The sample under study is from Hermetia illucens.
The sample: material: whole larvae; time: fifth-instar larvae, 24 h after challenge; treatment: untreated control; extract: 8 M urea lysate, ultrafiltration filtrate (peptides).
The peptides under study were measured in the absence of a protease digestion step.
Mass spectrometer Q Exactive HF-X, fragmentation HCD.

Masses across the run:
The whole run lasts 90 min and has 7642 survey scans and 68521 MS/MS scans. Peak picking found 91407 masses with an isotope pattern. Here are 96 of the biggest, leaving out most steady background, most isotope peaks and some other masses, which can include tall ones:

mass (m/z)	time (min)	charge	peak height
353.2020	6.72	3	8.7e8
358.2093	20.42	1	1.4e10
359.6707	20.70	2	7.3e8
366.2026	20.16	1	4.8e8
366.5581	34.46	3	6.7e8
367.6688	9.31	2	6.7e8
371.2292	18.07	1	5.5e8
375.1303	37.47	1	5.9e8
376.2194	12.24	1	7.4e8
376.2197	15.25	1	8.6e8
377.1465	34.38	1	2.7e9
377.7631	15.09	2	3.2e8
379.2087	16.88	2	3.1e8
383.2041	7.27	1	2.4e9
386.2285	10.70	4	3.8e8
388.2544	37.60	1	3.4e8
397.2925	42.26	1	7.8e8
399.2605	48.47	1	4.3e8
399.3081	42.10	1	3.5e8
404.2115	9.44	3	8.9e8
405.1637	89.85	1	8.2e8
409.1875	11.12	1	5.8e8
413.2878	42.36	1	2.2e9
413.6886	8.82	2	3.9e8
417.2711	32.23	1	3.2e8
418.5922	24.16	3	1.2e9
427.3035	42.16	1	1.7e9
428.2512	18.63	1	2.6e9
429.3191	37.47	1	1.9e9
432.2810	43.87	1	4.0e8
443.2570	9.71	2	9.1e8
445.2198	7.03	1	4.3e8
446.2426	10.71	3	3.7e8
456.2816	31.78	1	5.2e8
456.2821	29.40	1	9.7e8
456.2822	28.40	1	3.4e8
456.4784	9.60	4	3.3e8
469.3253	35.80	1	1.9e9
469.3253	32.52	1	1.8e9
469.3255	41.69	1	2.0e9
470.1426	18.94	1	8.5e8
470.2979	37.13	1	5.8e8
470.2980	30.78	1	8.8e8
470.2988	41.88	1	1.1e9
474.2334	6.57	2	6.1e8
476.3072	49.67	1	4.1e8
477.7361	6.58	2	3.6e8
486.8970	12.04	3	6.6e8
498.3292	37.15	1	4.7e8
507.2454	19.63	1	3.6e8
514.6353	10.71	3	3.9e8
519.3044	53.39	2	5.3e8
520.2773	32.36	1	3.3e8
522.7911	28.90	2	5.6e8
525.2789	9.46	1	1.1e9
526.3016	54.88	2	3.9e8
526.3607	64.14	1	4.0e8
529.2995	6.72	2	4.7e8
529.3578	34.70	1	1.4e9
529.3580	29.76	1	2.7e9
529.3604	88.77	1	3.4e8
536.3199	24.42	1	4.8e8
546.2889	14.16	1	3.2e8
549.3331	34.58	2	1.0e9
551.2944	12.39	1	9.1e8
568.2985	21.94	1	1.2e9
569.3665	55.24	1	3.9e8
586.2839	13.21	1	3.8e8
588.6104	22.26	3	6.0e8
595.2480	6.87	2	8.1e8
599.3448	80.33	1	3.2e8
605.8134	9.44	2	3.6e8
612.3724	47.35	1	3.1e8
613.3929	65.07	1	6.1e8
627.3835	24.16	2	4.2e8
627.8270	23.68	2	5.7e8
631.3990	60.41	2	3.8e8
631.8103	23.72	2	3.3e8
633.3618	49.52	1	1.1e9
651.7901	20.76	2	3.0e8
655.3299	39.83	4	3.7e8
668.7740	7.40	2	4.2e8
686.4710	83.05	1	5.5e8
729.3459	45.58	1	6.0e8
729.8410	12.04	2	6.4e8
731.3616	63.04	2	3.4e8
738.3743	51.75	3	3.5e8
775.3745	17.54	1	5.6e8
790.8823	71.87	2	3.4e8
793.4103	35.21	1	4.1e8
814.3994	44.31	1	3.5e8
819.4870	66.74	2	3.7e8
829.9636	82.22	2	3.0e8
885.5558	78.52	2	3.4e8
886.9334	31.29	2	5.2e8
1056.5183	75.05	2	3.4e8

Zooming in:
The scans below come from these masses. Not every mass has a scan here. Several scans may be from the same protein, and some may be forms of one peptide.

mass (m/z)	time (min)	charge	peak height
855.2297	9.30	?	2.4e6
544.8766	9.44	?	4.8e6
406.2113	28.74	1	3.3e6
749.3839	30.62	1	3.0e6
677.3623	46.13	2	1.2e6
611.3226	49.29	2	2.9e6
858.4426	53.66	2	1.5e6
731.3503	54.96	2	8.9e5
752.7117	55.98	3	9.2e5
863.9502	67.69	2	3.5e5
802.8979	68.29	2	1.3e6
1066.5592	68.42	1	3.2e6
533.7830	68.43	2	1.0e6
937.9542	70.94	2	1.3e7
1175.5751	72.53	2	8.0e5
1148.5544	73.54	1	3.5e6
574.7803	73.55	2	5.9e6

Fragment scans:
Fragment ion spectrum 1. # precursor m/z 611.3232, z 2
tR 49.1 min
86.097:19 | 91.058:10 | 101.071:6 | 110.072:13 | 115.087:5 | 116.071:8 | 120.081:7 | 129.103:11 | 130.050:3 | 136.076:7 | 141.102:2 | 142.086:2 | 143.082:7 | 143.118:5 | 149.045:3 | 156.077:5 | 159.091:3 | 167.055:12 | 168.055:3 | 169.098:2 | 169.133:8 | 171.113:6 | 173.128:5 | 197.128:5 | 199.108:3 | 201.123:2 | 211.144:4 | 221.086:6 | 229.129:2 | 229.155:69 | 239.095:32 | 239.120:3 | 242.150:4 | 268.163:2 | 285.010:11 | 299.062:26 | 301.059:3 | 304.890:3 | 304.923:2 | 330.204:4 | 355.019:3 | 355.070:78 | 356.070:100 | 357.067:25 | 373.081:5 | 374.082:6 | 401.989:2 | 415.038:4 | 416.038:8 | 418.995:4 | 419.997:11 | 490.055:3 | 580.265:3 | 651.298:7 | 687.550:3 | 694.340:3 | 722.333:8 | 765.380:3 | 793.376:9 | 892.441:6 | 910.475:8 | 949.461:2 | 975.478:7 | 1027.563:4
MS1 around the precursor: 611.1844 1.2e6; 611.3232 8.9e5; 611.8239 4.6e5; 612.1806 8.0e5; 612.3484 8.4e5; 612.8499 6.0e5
Annotated peaks: 229.16: y2+ +PI, 330.20: y3+ +T, 143.08: b2+ +AA, 651.30: b7+, 722.33: b8+ +A, 793.38: b9+ +A, 892.44: b10+ +V, 211.14: y2-H2O+, 975.48: b11-H2O+, 115.09: a2+, 694.34: a8+, 765.38: a9+, 242.15: int. AAV, 86.10: imm(L/I), 110.07: imm(H), 159.09: imm(W)
Potential peptides:
1) AAAGWGHAAVTPI, fairly confident, 90%
Source protein: Uncharacterized protein (HERILL_LOCUS4025, A0A7R8UHX9)

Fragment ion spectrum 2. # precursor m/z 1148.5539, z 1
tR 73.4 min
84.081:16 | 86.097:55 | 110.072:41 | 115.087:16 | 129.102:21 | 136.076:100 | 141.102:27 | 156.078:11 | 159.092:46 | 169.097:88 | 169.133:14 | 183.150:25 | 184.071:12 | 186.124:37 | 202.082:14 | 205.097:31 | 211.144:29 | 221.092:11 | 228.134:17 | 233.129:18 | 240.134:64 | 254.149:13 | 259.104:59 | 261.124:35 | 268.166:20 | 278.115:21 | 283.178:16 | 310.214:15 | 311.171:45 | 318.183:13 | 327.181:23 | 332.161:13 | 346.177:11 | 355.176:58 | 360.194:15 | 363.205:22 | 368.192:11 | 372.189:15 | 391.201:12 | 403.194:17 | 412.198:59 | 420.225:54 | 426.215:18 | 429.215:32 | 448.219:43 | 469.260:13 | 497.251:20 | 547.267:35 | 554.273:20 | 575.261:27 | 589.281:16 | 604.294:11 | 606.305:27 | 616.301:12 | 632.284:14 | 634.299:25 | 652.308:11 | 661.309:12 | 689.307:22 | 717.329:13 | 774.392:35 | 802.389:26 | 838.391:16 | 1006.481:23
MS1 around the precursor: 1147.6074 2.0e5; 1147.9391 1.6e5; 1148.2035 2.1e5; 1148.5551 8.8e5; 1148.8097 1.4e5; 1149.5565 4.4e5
Annotated peaks: 205.10: y1+ +W, 318.18: y2+ +L, 652.31: y6+, 838.39: y7+ +W, 1006.48: y9+ +PA, 240.13: b3+ +AAP, 311.17: b4+ +A, 497.25: b5+ +W, 554.27: b6+ +G, 717.33: b7+ +Y, 115.09: a2+, 283.18: a4+, 469.26: a5+, 228.13: int. GGL, 278.12: int. GYG, 355.18: int. PAW, 391.20: int. YGGL, 412.20: int. PAWG, 426.22: int. APAW, 575.26: int. PAWGY, 632.28: int. PAWGYG, 86.10: imm(L/I), 136.08: imm(Y), 159.09: imm(W)
Potential peptides:
1) AAPAWGYGGLW, confident, 99%
Source protein: Uncharacterized protein (HERILL_LOCUS4025, A0A7R8UHX9)

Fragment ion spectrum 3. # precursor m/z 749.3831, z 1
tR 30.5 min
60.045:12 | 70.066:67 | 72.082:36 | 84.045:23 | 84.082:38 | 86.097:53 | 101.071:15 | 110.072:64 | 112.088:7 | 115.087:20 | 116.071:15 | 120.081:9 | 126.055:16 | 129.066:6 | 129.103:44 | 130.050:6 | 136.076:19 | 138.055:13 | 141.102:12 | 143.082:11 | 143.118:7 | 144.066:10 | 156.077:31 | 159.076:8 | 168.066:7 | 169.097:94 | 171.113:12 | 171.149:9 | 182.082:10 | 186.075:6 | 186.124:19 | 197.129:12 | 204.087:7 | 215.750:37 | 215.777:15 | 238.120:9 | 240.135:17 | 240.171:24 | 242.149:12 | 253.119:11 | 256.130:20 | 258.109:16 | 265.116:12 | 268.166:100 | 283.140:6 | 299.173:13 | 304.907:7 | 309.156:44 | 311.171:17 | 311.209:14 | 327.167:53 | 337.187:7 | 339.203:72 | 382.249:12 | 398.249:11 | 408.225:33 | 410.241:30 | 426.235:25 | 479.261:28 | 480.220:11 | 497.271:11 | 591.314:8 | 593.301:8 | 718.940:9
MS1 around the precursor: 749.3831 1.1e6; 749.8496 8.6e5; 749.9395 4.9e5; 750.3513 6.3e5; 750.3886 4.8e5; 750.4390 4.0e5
Annotated peaks: 182.08: y1+ +Y, 253.12: y2+ +A, 591.31: y6+, 159.08: b2+ +SA, 256.13: b3+ +P, 327.17: b4+ +A, 426.24: b5+ +V, 497.27: b6+ +A, 309.16: b4-H2O+, 408.23: b5-H2O+, 479.26: b6-H2O+, 60.05: a1+, 299.17: a4+, 240.14: int. APA, 242.15: int. AVA, 268.17: int. PAV, 339.20: int. APAV, 410.24: int. PAVAA, 70.07: imm(P), 72.08: imm(V), 136.08: imm(Y)
Potential peptides:
1) SAPAVAAY, confident, 99%
Source protein: Uncharacterized protein (HERILL_LOCUS4025, A0A7R8UHX9)

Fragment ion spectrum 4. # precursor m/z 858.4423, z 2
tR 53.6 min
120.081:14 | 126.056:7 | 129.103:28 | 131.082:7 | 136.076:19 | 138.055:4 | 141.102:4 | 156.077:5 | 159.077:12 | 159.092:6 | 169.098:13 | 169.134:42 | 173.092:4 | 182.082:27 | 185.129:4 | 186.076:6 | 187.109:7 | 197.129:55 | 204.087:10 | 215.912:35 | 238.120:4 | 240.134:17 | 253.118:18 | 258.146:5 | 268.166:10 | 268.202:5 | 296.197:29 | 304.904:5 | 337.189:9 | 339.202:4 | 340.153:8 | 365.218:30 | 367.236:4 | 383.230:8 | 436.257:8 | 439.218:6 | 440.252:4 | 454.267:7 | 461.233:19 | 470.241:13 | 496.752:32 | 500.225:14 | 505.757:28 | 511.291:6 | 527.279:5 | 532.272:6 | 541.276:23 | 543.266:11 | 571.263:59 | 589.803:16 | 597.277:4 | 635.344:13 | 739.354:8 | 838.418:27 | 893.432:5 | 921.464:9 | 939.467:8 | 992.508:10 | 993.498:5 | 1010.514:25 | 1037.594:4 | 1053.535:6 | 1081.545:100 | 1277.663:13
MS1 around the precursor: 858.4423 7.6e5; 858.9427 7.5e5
Annotated peaks: 182.08: y1+ +Y, 253.12: y2+ +A, 340.15: y3+ +S, 439.22: y4+ +V, 635.34: y6+ +PV, 500.23: b5+, 571.26: b6+ +A, 739.35: b8+ +PA, 838.42: b9+ +V, 939.47: b10+ +T, 470.24: b10++, 1010.51: b11+ +A, 505.76: b11++, 1081.55: b12+ +A, 541.28: b12++, 589.80: b13++ +P, 1277.66: b14+ +V, 921.46: b10-H2O+, 461.23: b10-H2O++, 992.51: b11-H2O+, 496.75: b11-H2O++, 532.27: b12-H2O++, 543.27: a6+, 131.08: int. SA-CO, 141.10: int. AP-CO, 159.08: int. SA, 169.10: int. AP, 169.13: int. PV-CO, 173.09: int. TA, 187.11: int. VS, 197.13: int. PV, 240.13: int. APA, 258.15: int. VSA, 268.17: int. PAV, 296.20: int. PVV, 339.20: int. APAV, 367.24: int. APVV, 383.23: int. PVVS, 440.25: int. PAVTA, 454.27: int. PVVSA, 511.29: int. PAVTAA, 136.08: imm(Y)
Potential peptides:
1) AGAYHAPAVTAAPVVSAY, confident, 99%
Source protein: Uncharacterized protein (HERILL_LOCUS4025, A0A7R8UHX9)

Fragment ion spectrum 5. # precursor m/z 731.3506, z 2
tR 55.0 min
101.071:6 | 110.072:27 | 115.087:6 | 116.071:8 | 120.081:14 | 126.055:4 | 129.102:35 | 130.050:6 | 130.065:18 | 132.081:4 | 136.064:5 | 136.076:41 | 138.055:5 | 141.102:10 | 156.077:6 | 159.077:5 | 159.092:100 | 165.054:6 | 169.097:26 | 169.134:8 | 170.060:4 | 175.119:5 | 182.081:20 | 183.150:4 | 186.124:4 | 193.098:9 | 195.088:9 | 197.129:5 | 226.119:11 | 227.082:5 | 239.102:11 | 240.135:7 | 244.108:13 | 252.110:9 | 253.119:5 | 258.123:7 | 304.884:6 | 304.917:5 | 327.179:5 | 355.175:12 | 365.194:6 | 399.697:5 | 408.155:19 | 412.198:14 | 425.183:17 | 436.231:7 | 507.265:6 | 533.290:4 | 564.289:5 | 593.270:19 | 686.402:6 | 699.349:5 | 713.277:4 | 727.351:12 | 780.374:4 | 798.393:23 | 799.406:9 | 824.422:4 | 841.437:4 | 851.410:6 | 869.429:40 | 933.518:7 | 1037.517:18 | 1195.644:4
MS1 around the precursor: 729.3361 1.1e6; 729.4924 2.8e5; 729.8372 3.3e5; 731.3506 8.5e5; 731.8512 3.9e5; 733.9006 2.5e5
Annotated peaks: 182.08: y1+ +Y, 239.10: y2+ +G, 425.18: y3+ +W, 593.27: y5+ +PA, 195.09: b2+ +GH, 252.11: b3+ +G, 365.19: b4+ +I, 436.23: b5+ +A, 507.27: b6+ +A, 564.29: b7+ +G, 727.35: b8+ +Y, 798.39: b9+ +A, 399.70: b9++, 869.43: b10+ +A, 1037.52: b12+ +PA, 355.18: b8-H2O++, 780.37: b9-H2O+, 851.41: b10-H2O+, 841.44: a10+, 141.10: int. AP-CO, 169.10: int. AP, 240.14: int. AAP, 244.11: int. WG, 258.12: int. AW, 412.20: int. PAWG, 110.07: imm(H), 136.08: imm(Y), 159.09: imm(W)
Potential peptides:
1) GHGIAAGYAAPAWGY, confident, 99%
Source protein: Uncharacterized protein (HERILL_LOCUS4025, A0A7R8UHX9)

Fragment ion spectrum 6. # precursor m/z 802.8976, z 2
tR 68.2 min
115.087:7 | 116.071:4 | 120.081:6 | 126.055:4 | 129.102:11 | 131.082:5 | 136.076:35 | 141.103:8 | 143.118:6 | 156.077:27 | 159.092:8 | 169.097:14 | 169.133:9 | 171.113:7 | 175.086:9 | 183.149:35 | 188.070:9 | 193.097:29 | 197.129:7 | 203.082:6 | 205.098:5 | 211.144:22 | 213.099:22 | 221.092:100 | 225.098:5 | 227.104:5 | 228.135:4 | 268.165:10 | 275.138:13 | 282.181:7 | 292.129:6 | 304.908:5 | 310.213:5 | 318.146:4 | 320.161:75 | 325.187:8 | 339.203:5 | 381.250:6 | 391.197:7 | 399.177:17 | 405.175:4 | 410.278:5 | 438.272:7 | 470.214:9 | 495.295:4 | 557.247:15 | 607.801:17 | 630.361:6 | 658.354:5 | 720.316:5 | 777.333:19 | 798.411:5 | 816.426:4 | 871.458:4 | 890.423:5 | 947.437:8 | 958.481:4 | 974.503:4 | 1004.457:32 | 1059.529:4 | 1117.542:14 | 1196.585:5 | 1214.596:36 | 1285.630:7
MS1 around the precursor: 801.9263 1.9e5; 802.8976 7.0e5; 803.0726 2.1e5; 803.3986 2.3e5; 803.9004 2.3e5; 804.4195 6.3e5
Annotated peaks: 156.08: y1+ +H, 213.10: y2+ +G, 399.18: y3+ +W, 470.21: y4+ +A, 557.25: y5+ +S, 720.32: y6+ +Y, 777.33: y7+ +G, 890.42: y8+ +L, 947.44: y9+ +G, 1004.46: y10+ +G, 1117.54: y11+ +L, 1214.60: y12+ +P, 607.80: y12++, 1285.63: y13+ +A, 221.09: b2+ +GY, 320.16: b3+ +V, 391.20: b4+ +A, 658.35: b7+ +PLG, 1196.59: y12-H2O+, 203.08: b2-H2O+, 193.10: a2+, 630.36: a7+, 141.10: int. AP-CO, 143.12: int. VA-CO, 169.10: int. AP, 171.11: int. VA, 183.15: int. PL-CO, 211.14: int. PL, 228.14: int. LGG, 268.17: int. VAP, 282.18: int. APL, 325.19: int. PLGG, 339.20: int. APLG, 381.25: int. VAPL, 438.27: int. PLGGL, 495.30: int. PLGGLG, 136.08: imm(Y), 159.09: imm(W)
Potential peptides:
1) GYVAPLGGLGYSAWGH, confident, 99%
Source protein: Uncharacterized protein (HERILL_LOCUS4025, A0A7R8UHX9)

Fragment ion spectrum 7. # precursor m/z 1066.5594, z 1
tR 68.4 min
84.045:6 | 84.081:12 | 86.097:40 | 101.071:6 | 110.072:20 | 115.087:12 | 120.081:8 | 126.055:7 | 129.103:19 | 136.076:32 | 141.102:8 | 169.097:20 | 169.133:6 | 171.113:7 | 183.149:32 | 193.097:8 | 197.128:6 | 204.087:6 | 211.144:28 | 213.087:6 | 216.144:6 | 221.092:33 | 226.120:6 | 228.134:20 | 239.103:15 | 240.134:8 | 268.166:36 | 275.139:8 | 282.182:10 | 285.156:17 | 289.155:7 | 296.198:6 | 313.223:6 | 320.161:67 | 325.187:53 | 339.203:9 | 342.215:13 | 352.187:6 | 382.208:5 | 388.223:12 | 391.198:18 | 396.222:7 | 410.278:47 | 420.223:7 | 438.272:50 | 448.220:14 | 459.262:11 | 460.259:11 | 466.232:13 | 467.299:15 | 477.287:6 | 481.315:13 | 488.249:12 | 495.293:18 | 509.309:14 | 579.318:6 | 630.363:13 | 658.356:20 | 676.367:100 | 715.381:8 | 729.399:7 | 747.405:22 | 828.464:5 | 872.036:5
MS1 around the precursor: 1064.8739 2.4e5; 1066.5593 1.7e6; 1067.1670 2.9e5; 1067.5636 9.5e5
Compared with scan 6, this peptide measures about 538.23 Da lighter. The peaks in common include that scan's b2+, b3+, b4+ and b7+. Shifted by that mass: scan 6's y7+ to 239.10 (y2+ here), y8+ to 352.19 (y3+ here), y10+ to 466.23 (y5+ here), y11+ to 579.32 (y6+ here), y12+ to 676.37 (y7+ here).
Annotated peaks: 239.10: y2+ +GY, 352.19: y3+ +L, 466.23: y5+ +GG, 579.32: y6+ +L, 676.37: y7+ +P, 747.41: y8+ +A, 221.09: b2+ +GY, 320.16: b3+ +V, 391.20: b4+ +A, 488.25: b5+ +P, 658.36: b7+ +LG, 715.38: b8+ +G, 828.46: b9+ +L, 193.10: a2+, 460.26: a5+, 630.36: a7+, 228.13: int. LGG, 268.17: int. VAP, 282.18: int. APL, 285.16: int. GGLG, 325.19: int. PLGG, 339.20: int. APLG, 438.27: int. PLGGL, 495.29: int. PLGGLG, 86.10: imm(L/I), 136.08: imm(Y)
Potential peptides:
1) GYVAPLGGLGY, confident, 99%
Source protein: Uncharacterized protein (HERILL_LOCUS4025, A0A7R8UHX9)

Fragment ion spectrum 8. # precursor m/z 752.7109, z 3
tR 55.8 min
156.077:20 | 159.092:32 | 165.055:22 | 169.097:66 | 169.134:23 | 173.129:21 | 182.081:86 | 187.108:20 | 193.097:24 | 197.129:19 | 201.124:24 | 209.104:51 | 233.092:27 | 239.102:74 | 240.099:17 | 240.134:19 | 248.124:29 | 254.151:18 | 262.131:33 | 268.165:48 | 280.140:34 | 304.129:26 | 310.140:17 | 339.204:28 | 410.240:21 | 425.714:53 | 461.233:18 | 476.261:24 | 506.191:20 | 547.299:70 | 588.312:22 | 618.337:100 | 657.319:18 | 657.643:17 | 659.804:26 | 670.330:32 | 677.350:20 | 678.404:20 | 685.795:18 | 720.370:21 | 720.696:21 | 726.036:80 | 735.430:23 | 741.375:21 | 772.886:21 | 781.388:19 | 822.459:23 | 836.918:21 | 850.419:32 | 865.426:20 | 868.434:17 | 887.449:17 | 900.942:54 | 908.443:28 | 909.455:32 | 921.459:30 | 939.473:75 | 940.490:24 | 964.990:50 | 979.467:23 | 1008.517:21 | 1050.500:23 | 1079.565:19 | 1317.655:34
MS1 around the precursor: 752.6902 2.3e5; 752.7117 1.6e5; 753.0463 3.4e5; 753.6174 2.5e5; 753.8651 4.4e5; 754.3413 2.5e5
Annotated peaks: 182.08: y1+ +Y, 239.10: y2+ +G, 310.14: y3+ +A, 979.47: y10+, 1050.50: y11+ +A, 1317.66: y14+ +PAV, 209.10: b2+ +HA, 280.14: b3+ +A, 476.26: b5+ +PV, 547.30: b6+ +A, 618.34: b7+ +A, 781.39: b8+ +Y, 868.43: b9+ +S, 939.47: b10+ +A, 262.13: b3-H2O+, 850.42: b9-H2O+, 425.71: b9-H2O++, 921.46: b10-H2O+, 461.23: b10-H2O++, 964.99: b21-H2O++, 169.10: int. AP, 169.13: int. PV-CO, 197.13: int. PV, 240.13: int. AAP, 268.17: int. APV, 339.20: int. AAPV, 410.24: int. PAVAA
Potential peptides:
1) HAAPVAAYSAPAVAAYGHGIAAGY, confident, 99%
Source protein: Uncharacterized protein (HERILL_LOCUS4025, A0A7R8UHX9)

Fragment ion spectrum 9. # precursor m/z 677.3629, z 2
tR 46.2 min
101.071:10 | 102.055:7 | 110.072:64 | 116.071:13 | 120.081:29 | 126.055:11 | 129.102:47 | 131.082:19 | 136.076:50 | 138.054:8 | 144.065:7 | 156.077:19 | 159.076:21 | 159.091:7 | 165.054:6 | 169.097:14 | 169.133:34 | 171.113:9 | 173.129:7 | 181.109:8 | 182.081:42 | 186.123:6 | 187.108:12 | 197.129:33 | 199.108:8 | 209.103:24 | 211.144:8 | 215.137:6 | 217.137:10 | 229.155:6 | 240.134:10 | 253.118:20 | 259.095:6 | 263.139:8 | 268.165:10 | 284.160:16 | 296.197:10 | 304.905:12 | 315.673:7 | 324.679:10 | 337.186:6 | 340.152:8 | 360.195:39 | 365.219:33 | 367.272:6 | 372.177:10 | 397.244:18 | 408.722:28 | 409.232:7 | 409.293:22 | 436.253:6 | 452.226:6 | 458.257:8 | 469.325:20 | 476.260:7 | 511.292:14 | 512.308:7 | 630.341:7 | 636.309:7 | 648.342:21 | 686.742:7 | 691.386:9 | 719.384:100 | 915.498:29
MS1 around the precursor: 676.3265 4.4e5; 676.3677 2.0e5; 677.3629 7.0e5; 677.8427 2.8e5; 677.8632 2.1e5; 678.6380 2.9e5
Relative to scan 4, this peptide measures about 362.16 Da lighter. Shared peaks include scan 4's y1+, y2+ and y3+. Moved by the same mass, divided by the ion's charge: that scan's b6+ to 209.10 (b2+ here), b9+ to 476.26 (b5+ here), b11+ to 648.34 (b7+ here), b11++ to 324.68 (b7++ here), b12+ to 719.38 (b8+ here).
Annotated peaks: 182.08: y1+ +Y, 253.12: y2+ +A, 340.15: y3+ +S, 209.10: b2+ +HA, 476.26: b5+ +PAV, 648.34: b7+ +TA, 324.68: b7++, 719.38: b8+ +A, 360.20: b8++, 408.72: b9++ +P, 915.50: b10+ +V, 458.26: b10++, 630.34: b7-H2O+, 315.67: b7-H2O++, 181.11: a2+, 691.39: a8+, 131.08: int. SA-CO, 159.08: int. SA, 169.10: int. AP, 169.13: int. PV-CO, 171.11: int. AV, 187.11: int. VS, 197.13: int. PV, 240.13: int. APA, 268.17: int. PAV, 296.20: int. PVV, 110.07: imm(H), 136.08: imm(Y)
Potential peptides:
1) HAPAVTAAPVVSAY, confident, 99%
Source protein: Uncharacterized protein (HERILL_LOCUS4025, A0A7R8UHX9)

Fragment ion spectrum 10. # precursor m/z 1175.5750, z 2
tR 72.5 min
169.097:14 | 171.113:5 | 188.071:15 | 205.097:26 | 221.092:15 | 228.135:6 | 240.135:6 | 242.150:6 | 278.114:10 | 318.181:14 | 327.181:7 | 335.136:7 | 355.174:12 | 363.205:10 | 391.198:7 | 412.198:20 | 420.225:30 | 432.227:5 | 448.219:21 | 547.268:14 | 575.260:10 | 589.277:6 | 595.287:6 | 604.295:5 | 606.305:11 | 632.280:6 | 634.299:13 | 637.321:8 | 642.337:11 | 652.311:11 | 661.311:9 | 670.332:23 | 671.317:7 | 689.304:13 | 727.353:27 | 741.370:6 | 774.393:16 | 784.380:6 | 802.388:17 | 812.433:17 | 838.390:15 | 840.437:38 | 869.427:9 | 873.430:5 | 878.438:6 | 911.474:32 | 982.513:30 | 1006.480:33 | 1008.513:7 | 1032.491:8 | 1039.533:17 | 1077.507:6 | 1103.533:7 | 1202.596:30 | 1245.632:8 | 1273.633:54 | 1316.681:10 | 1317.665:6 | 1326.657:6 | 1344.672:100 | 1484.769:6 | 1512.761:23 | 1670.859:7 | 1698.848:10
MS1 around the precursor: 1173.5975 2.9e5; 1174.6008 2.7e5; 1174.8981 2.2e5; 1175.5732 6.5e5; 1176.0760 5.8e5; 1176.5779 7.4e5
Compared with scan 2, this peptide measures about 1201.59 Da heavier. The peaks in common include that scan's y1+, y2+, y6+, y7+ and y9+. Moved by the same mass: scan 2's b4+ to 1512.76 (b17+ here), b5+ to 1698.85 (b18+ here).
Annotated peaks: 205.10: y1+ +W, 318.18: y2+ +L, 432.23: y4+ +GG, 595.29: y5+ +Y, 652.31: y6+ +G, 838.39: y7+ +W, 1006.48: y9+ +PA, 1077.51: y10+ +A, 171.11: b2+ +AV, 242.15: b3+ +A, 670.33: b7+, 727.35: b8+ +G, 840.44: b9+ +I, 911.47: b10+ +A, 982.51: b11+ +A, 1039.53: b12+ +G, 1202.60: b13+ +Y, 1273.63: b14+ +A, 637.32: b14++, 1344.67: b15+ +A, 1512.76: b17+ +PA, 1698.85: b18+ +W, 878.44: b19++ +G, 1326.66: b15-H2O+, 869.43: b19-H2O++, 642.34: a7+, 1245.63: a14+, 1316.68: a15+, 1484.77: a17+, 169.10: int. AP, 221.09: int. YG, 228.14: int. GGL, 240.14: int. AAP, 278.11: int. GYG, 335.14: int. GYGG, 355.17: int. PAW, 391.20: int. YGGL, 412.20: int. PAWG, 575.26: int. PAWGY, 632.28: int. PAWGYG
Potential peptides:
1) AVAAYGHGIAAGYAAPAWGYGGLW, confident, 99%
Source protein: Uncharacterized protein (HERILL_LOCUS4025, A0A7R8UHX9)

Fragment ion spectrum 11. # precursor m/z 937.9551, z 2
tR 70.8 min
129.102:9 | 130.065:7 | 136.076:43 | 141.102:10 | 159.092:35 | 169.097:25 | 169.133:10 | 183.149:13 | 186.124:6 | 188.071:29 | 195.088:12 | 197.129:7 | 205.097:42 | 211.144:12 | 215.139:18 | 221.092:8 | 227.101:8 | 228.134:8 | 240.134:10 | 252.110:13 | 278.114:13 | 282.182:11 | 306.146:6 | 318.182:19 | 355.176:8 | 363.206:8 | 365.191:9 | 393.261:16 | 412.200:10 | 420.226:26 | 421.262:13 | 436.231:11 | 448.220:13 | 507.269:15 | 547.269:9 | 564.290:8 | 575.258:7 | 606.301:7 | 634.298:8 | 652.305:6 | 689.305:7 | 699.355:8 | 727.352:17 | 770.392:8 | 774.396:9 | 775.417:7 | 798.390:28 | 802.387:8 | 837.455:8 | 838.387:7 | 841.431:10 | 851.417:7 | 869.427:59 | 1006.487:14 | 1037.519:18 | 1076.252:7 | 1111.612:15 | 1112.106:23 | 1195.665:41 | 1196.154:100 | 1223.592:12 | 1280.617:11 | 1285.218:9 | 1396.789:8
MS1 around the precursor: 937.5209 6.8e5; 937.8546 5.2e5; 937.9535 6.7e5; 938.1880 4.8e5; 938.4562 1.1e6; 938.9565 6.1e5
Compared with scan 5, the neutral mass is about 413.21 Da heavier. Recurring here: that scan's b4+, b5+, b6+, b7+, b8+, b9+, b10+ and b12+. Moved by the same mass: that scan's y2+ to 652.31 (y6+ here), y3+ to 838.39 (y7+ here), y5+ to 1006.49 (y9+ here).
Annotated peaks: 205.10: y1+ +W, 318.18: y2+ +L, 652.31: y6+, 838.39: y7+ +W, 1006.49: y9+ +PA, 195.09: b2+ +GH, 252.11: b3+ +G, 365.19: b4+ +I, 436.23: b5+ +A, 507.27: b6+ +A, 564.29: b7+ +G, 727.35: b8+ +Y, 798.39: b9+ +A, 869.43: b10+ +A, 1037.52: b12+ +PA, 1223.59: b13+ +W, 1280.62: b14+ +G, 851.42: b10-H2O+, 699.36: a8+, 770.39: a9+, 841.43: a10+, 228.13: int. GGL, 240.13: int. AAP, 278.11: int. GYG, 306.15: int. YAA, 355.18: int. PAW, 412.20: int. PAWG, 575.26: int. PAWGY, 136.08: imm(Y), 159.09: imm(W)
Potential peptides:
1) GHGIAAGYAAPAWGYGGLW, confident, 99%
Source protein: Uncharacterized protein (HERILL_LOCUS4025, A0A7R8UHX9)

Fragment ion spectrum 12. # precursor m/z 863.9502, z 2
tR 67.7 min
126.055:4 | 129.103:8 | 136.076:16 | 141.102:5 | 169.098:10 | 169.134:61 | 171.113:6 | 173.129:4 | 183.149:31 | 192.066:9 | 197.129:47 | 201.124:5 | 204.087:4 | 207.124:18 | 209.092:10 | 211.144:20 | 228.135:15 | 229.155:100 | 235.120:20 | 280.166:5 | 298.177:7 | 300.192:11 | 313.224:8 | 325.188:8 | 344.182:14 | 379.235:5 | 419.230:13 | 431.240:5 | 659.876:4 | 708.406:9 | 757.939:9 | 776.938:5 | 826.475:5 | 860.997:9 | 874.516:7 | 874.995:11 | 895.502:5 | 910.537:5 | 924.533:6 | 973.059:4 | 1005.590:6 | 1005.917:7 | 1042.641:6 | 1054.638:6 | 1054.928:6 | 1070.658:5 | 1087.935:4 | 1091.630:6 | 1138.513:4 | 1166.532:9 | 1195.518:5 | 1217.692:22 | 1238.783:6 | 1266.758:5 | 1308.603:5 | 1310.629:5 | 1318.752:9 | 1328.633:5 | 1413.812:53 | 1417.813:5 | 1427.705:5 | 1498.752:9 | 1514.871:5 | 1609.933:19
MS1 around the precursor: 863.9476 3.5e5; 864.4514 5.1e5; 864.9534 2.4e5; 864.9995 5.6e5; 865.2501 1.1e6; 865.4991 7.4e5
Annotated peaks: 229.16: y2+ +PL, 300.19: y3+ +A, 171.11: b2+ +LG, 228.14: b3+ +G, 1328.63: b14+, 1427.71: b15+ +V, 1498.75: b16+ +A, 211.14: y2-H2O+, 1310.63: b14-H2O+, 136.08: imm(Y)
Potential peptides:
1) LGGLGYSAWGHGATVAPL, fairly confident, 90%
Source protein: Uncharacterized protein (HERILL_LOCUS4025, A0A7R8UHX9)

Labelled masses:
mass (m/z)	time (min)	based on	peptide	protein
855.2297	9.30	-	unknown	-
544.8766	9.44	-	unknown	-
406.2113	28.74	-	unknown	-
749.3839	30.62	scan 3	SAPAVAAY	Uncharacterized protein (A0A7R8UHX9)
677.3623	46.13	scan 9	HAPAVTAAPVVSAY	Uncharacterized protein (A0A7R8UHX9)
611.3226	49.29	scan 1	AAAGWGHAAVTPI	Uncharacterized protein (A0A7R8UHX9)
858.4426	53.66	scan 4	AGAYHAPAVTAAPVVSAY	Uncharacterized protein (A0A7R8UHX9)
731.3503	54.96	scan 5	GHGIAAGYAAPAWGY	Uncharacterized protein (A0A7R8UHX9)
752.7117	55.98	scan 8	HAAPVAAYSAPAVAAYGHGIAAGY	Uncharacterized protein (A0A7R8UHX9)
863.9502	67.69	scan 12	LGGLGYSAWGHGATVAPL	Uncharacterized protein (A0A7R8UHX9)
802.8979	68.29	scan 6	GYVAPLGGLGYSAWGH	Uncharacterized protein (A0A7R8UHX9)
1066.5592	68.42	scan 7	GYVAPLGGLGY	Uncharacterized protein (A0A7R8UHX9)
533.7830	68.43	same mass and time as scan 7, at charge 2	GYVAPLGGLGY	Uncharacterized protein (A0A7R8UHX9)
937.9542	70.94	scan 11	GHGIAAGYAAPAWGYGGLW	Uncharacterized protein (A0A7R8UHX9)
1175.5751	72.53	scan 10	AVAAYGHGIAAGYAAPAWGYGGLW	Uncharacterized protein (A0A7R8UHX9)
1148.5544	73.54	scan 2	AAPAWGYGGLW	Uncharacterized protein (A0A7R8UHX9)
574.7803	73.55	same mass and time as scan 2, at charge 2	AAPAWGYGGLW	Uncharacterized protein (A0A7R8UHX9)

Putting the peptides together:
- Scans 1, 2, 3, 4, 5, 6, 7, 8, 9, 10, 11 and 12: 12 peptides of Uncharacterized protein (HERILL_LOCUS4025, A0A7R8UHX9). These scans cover residues 17-105 of its 111 residues.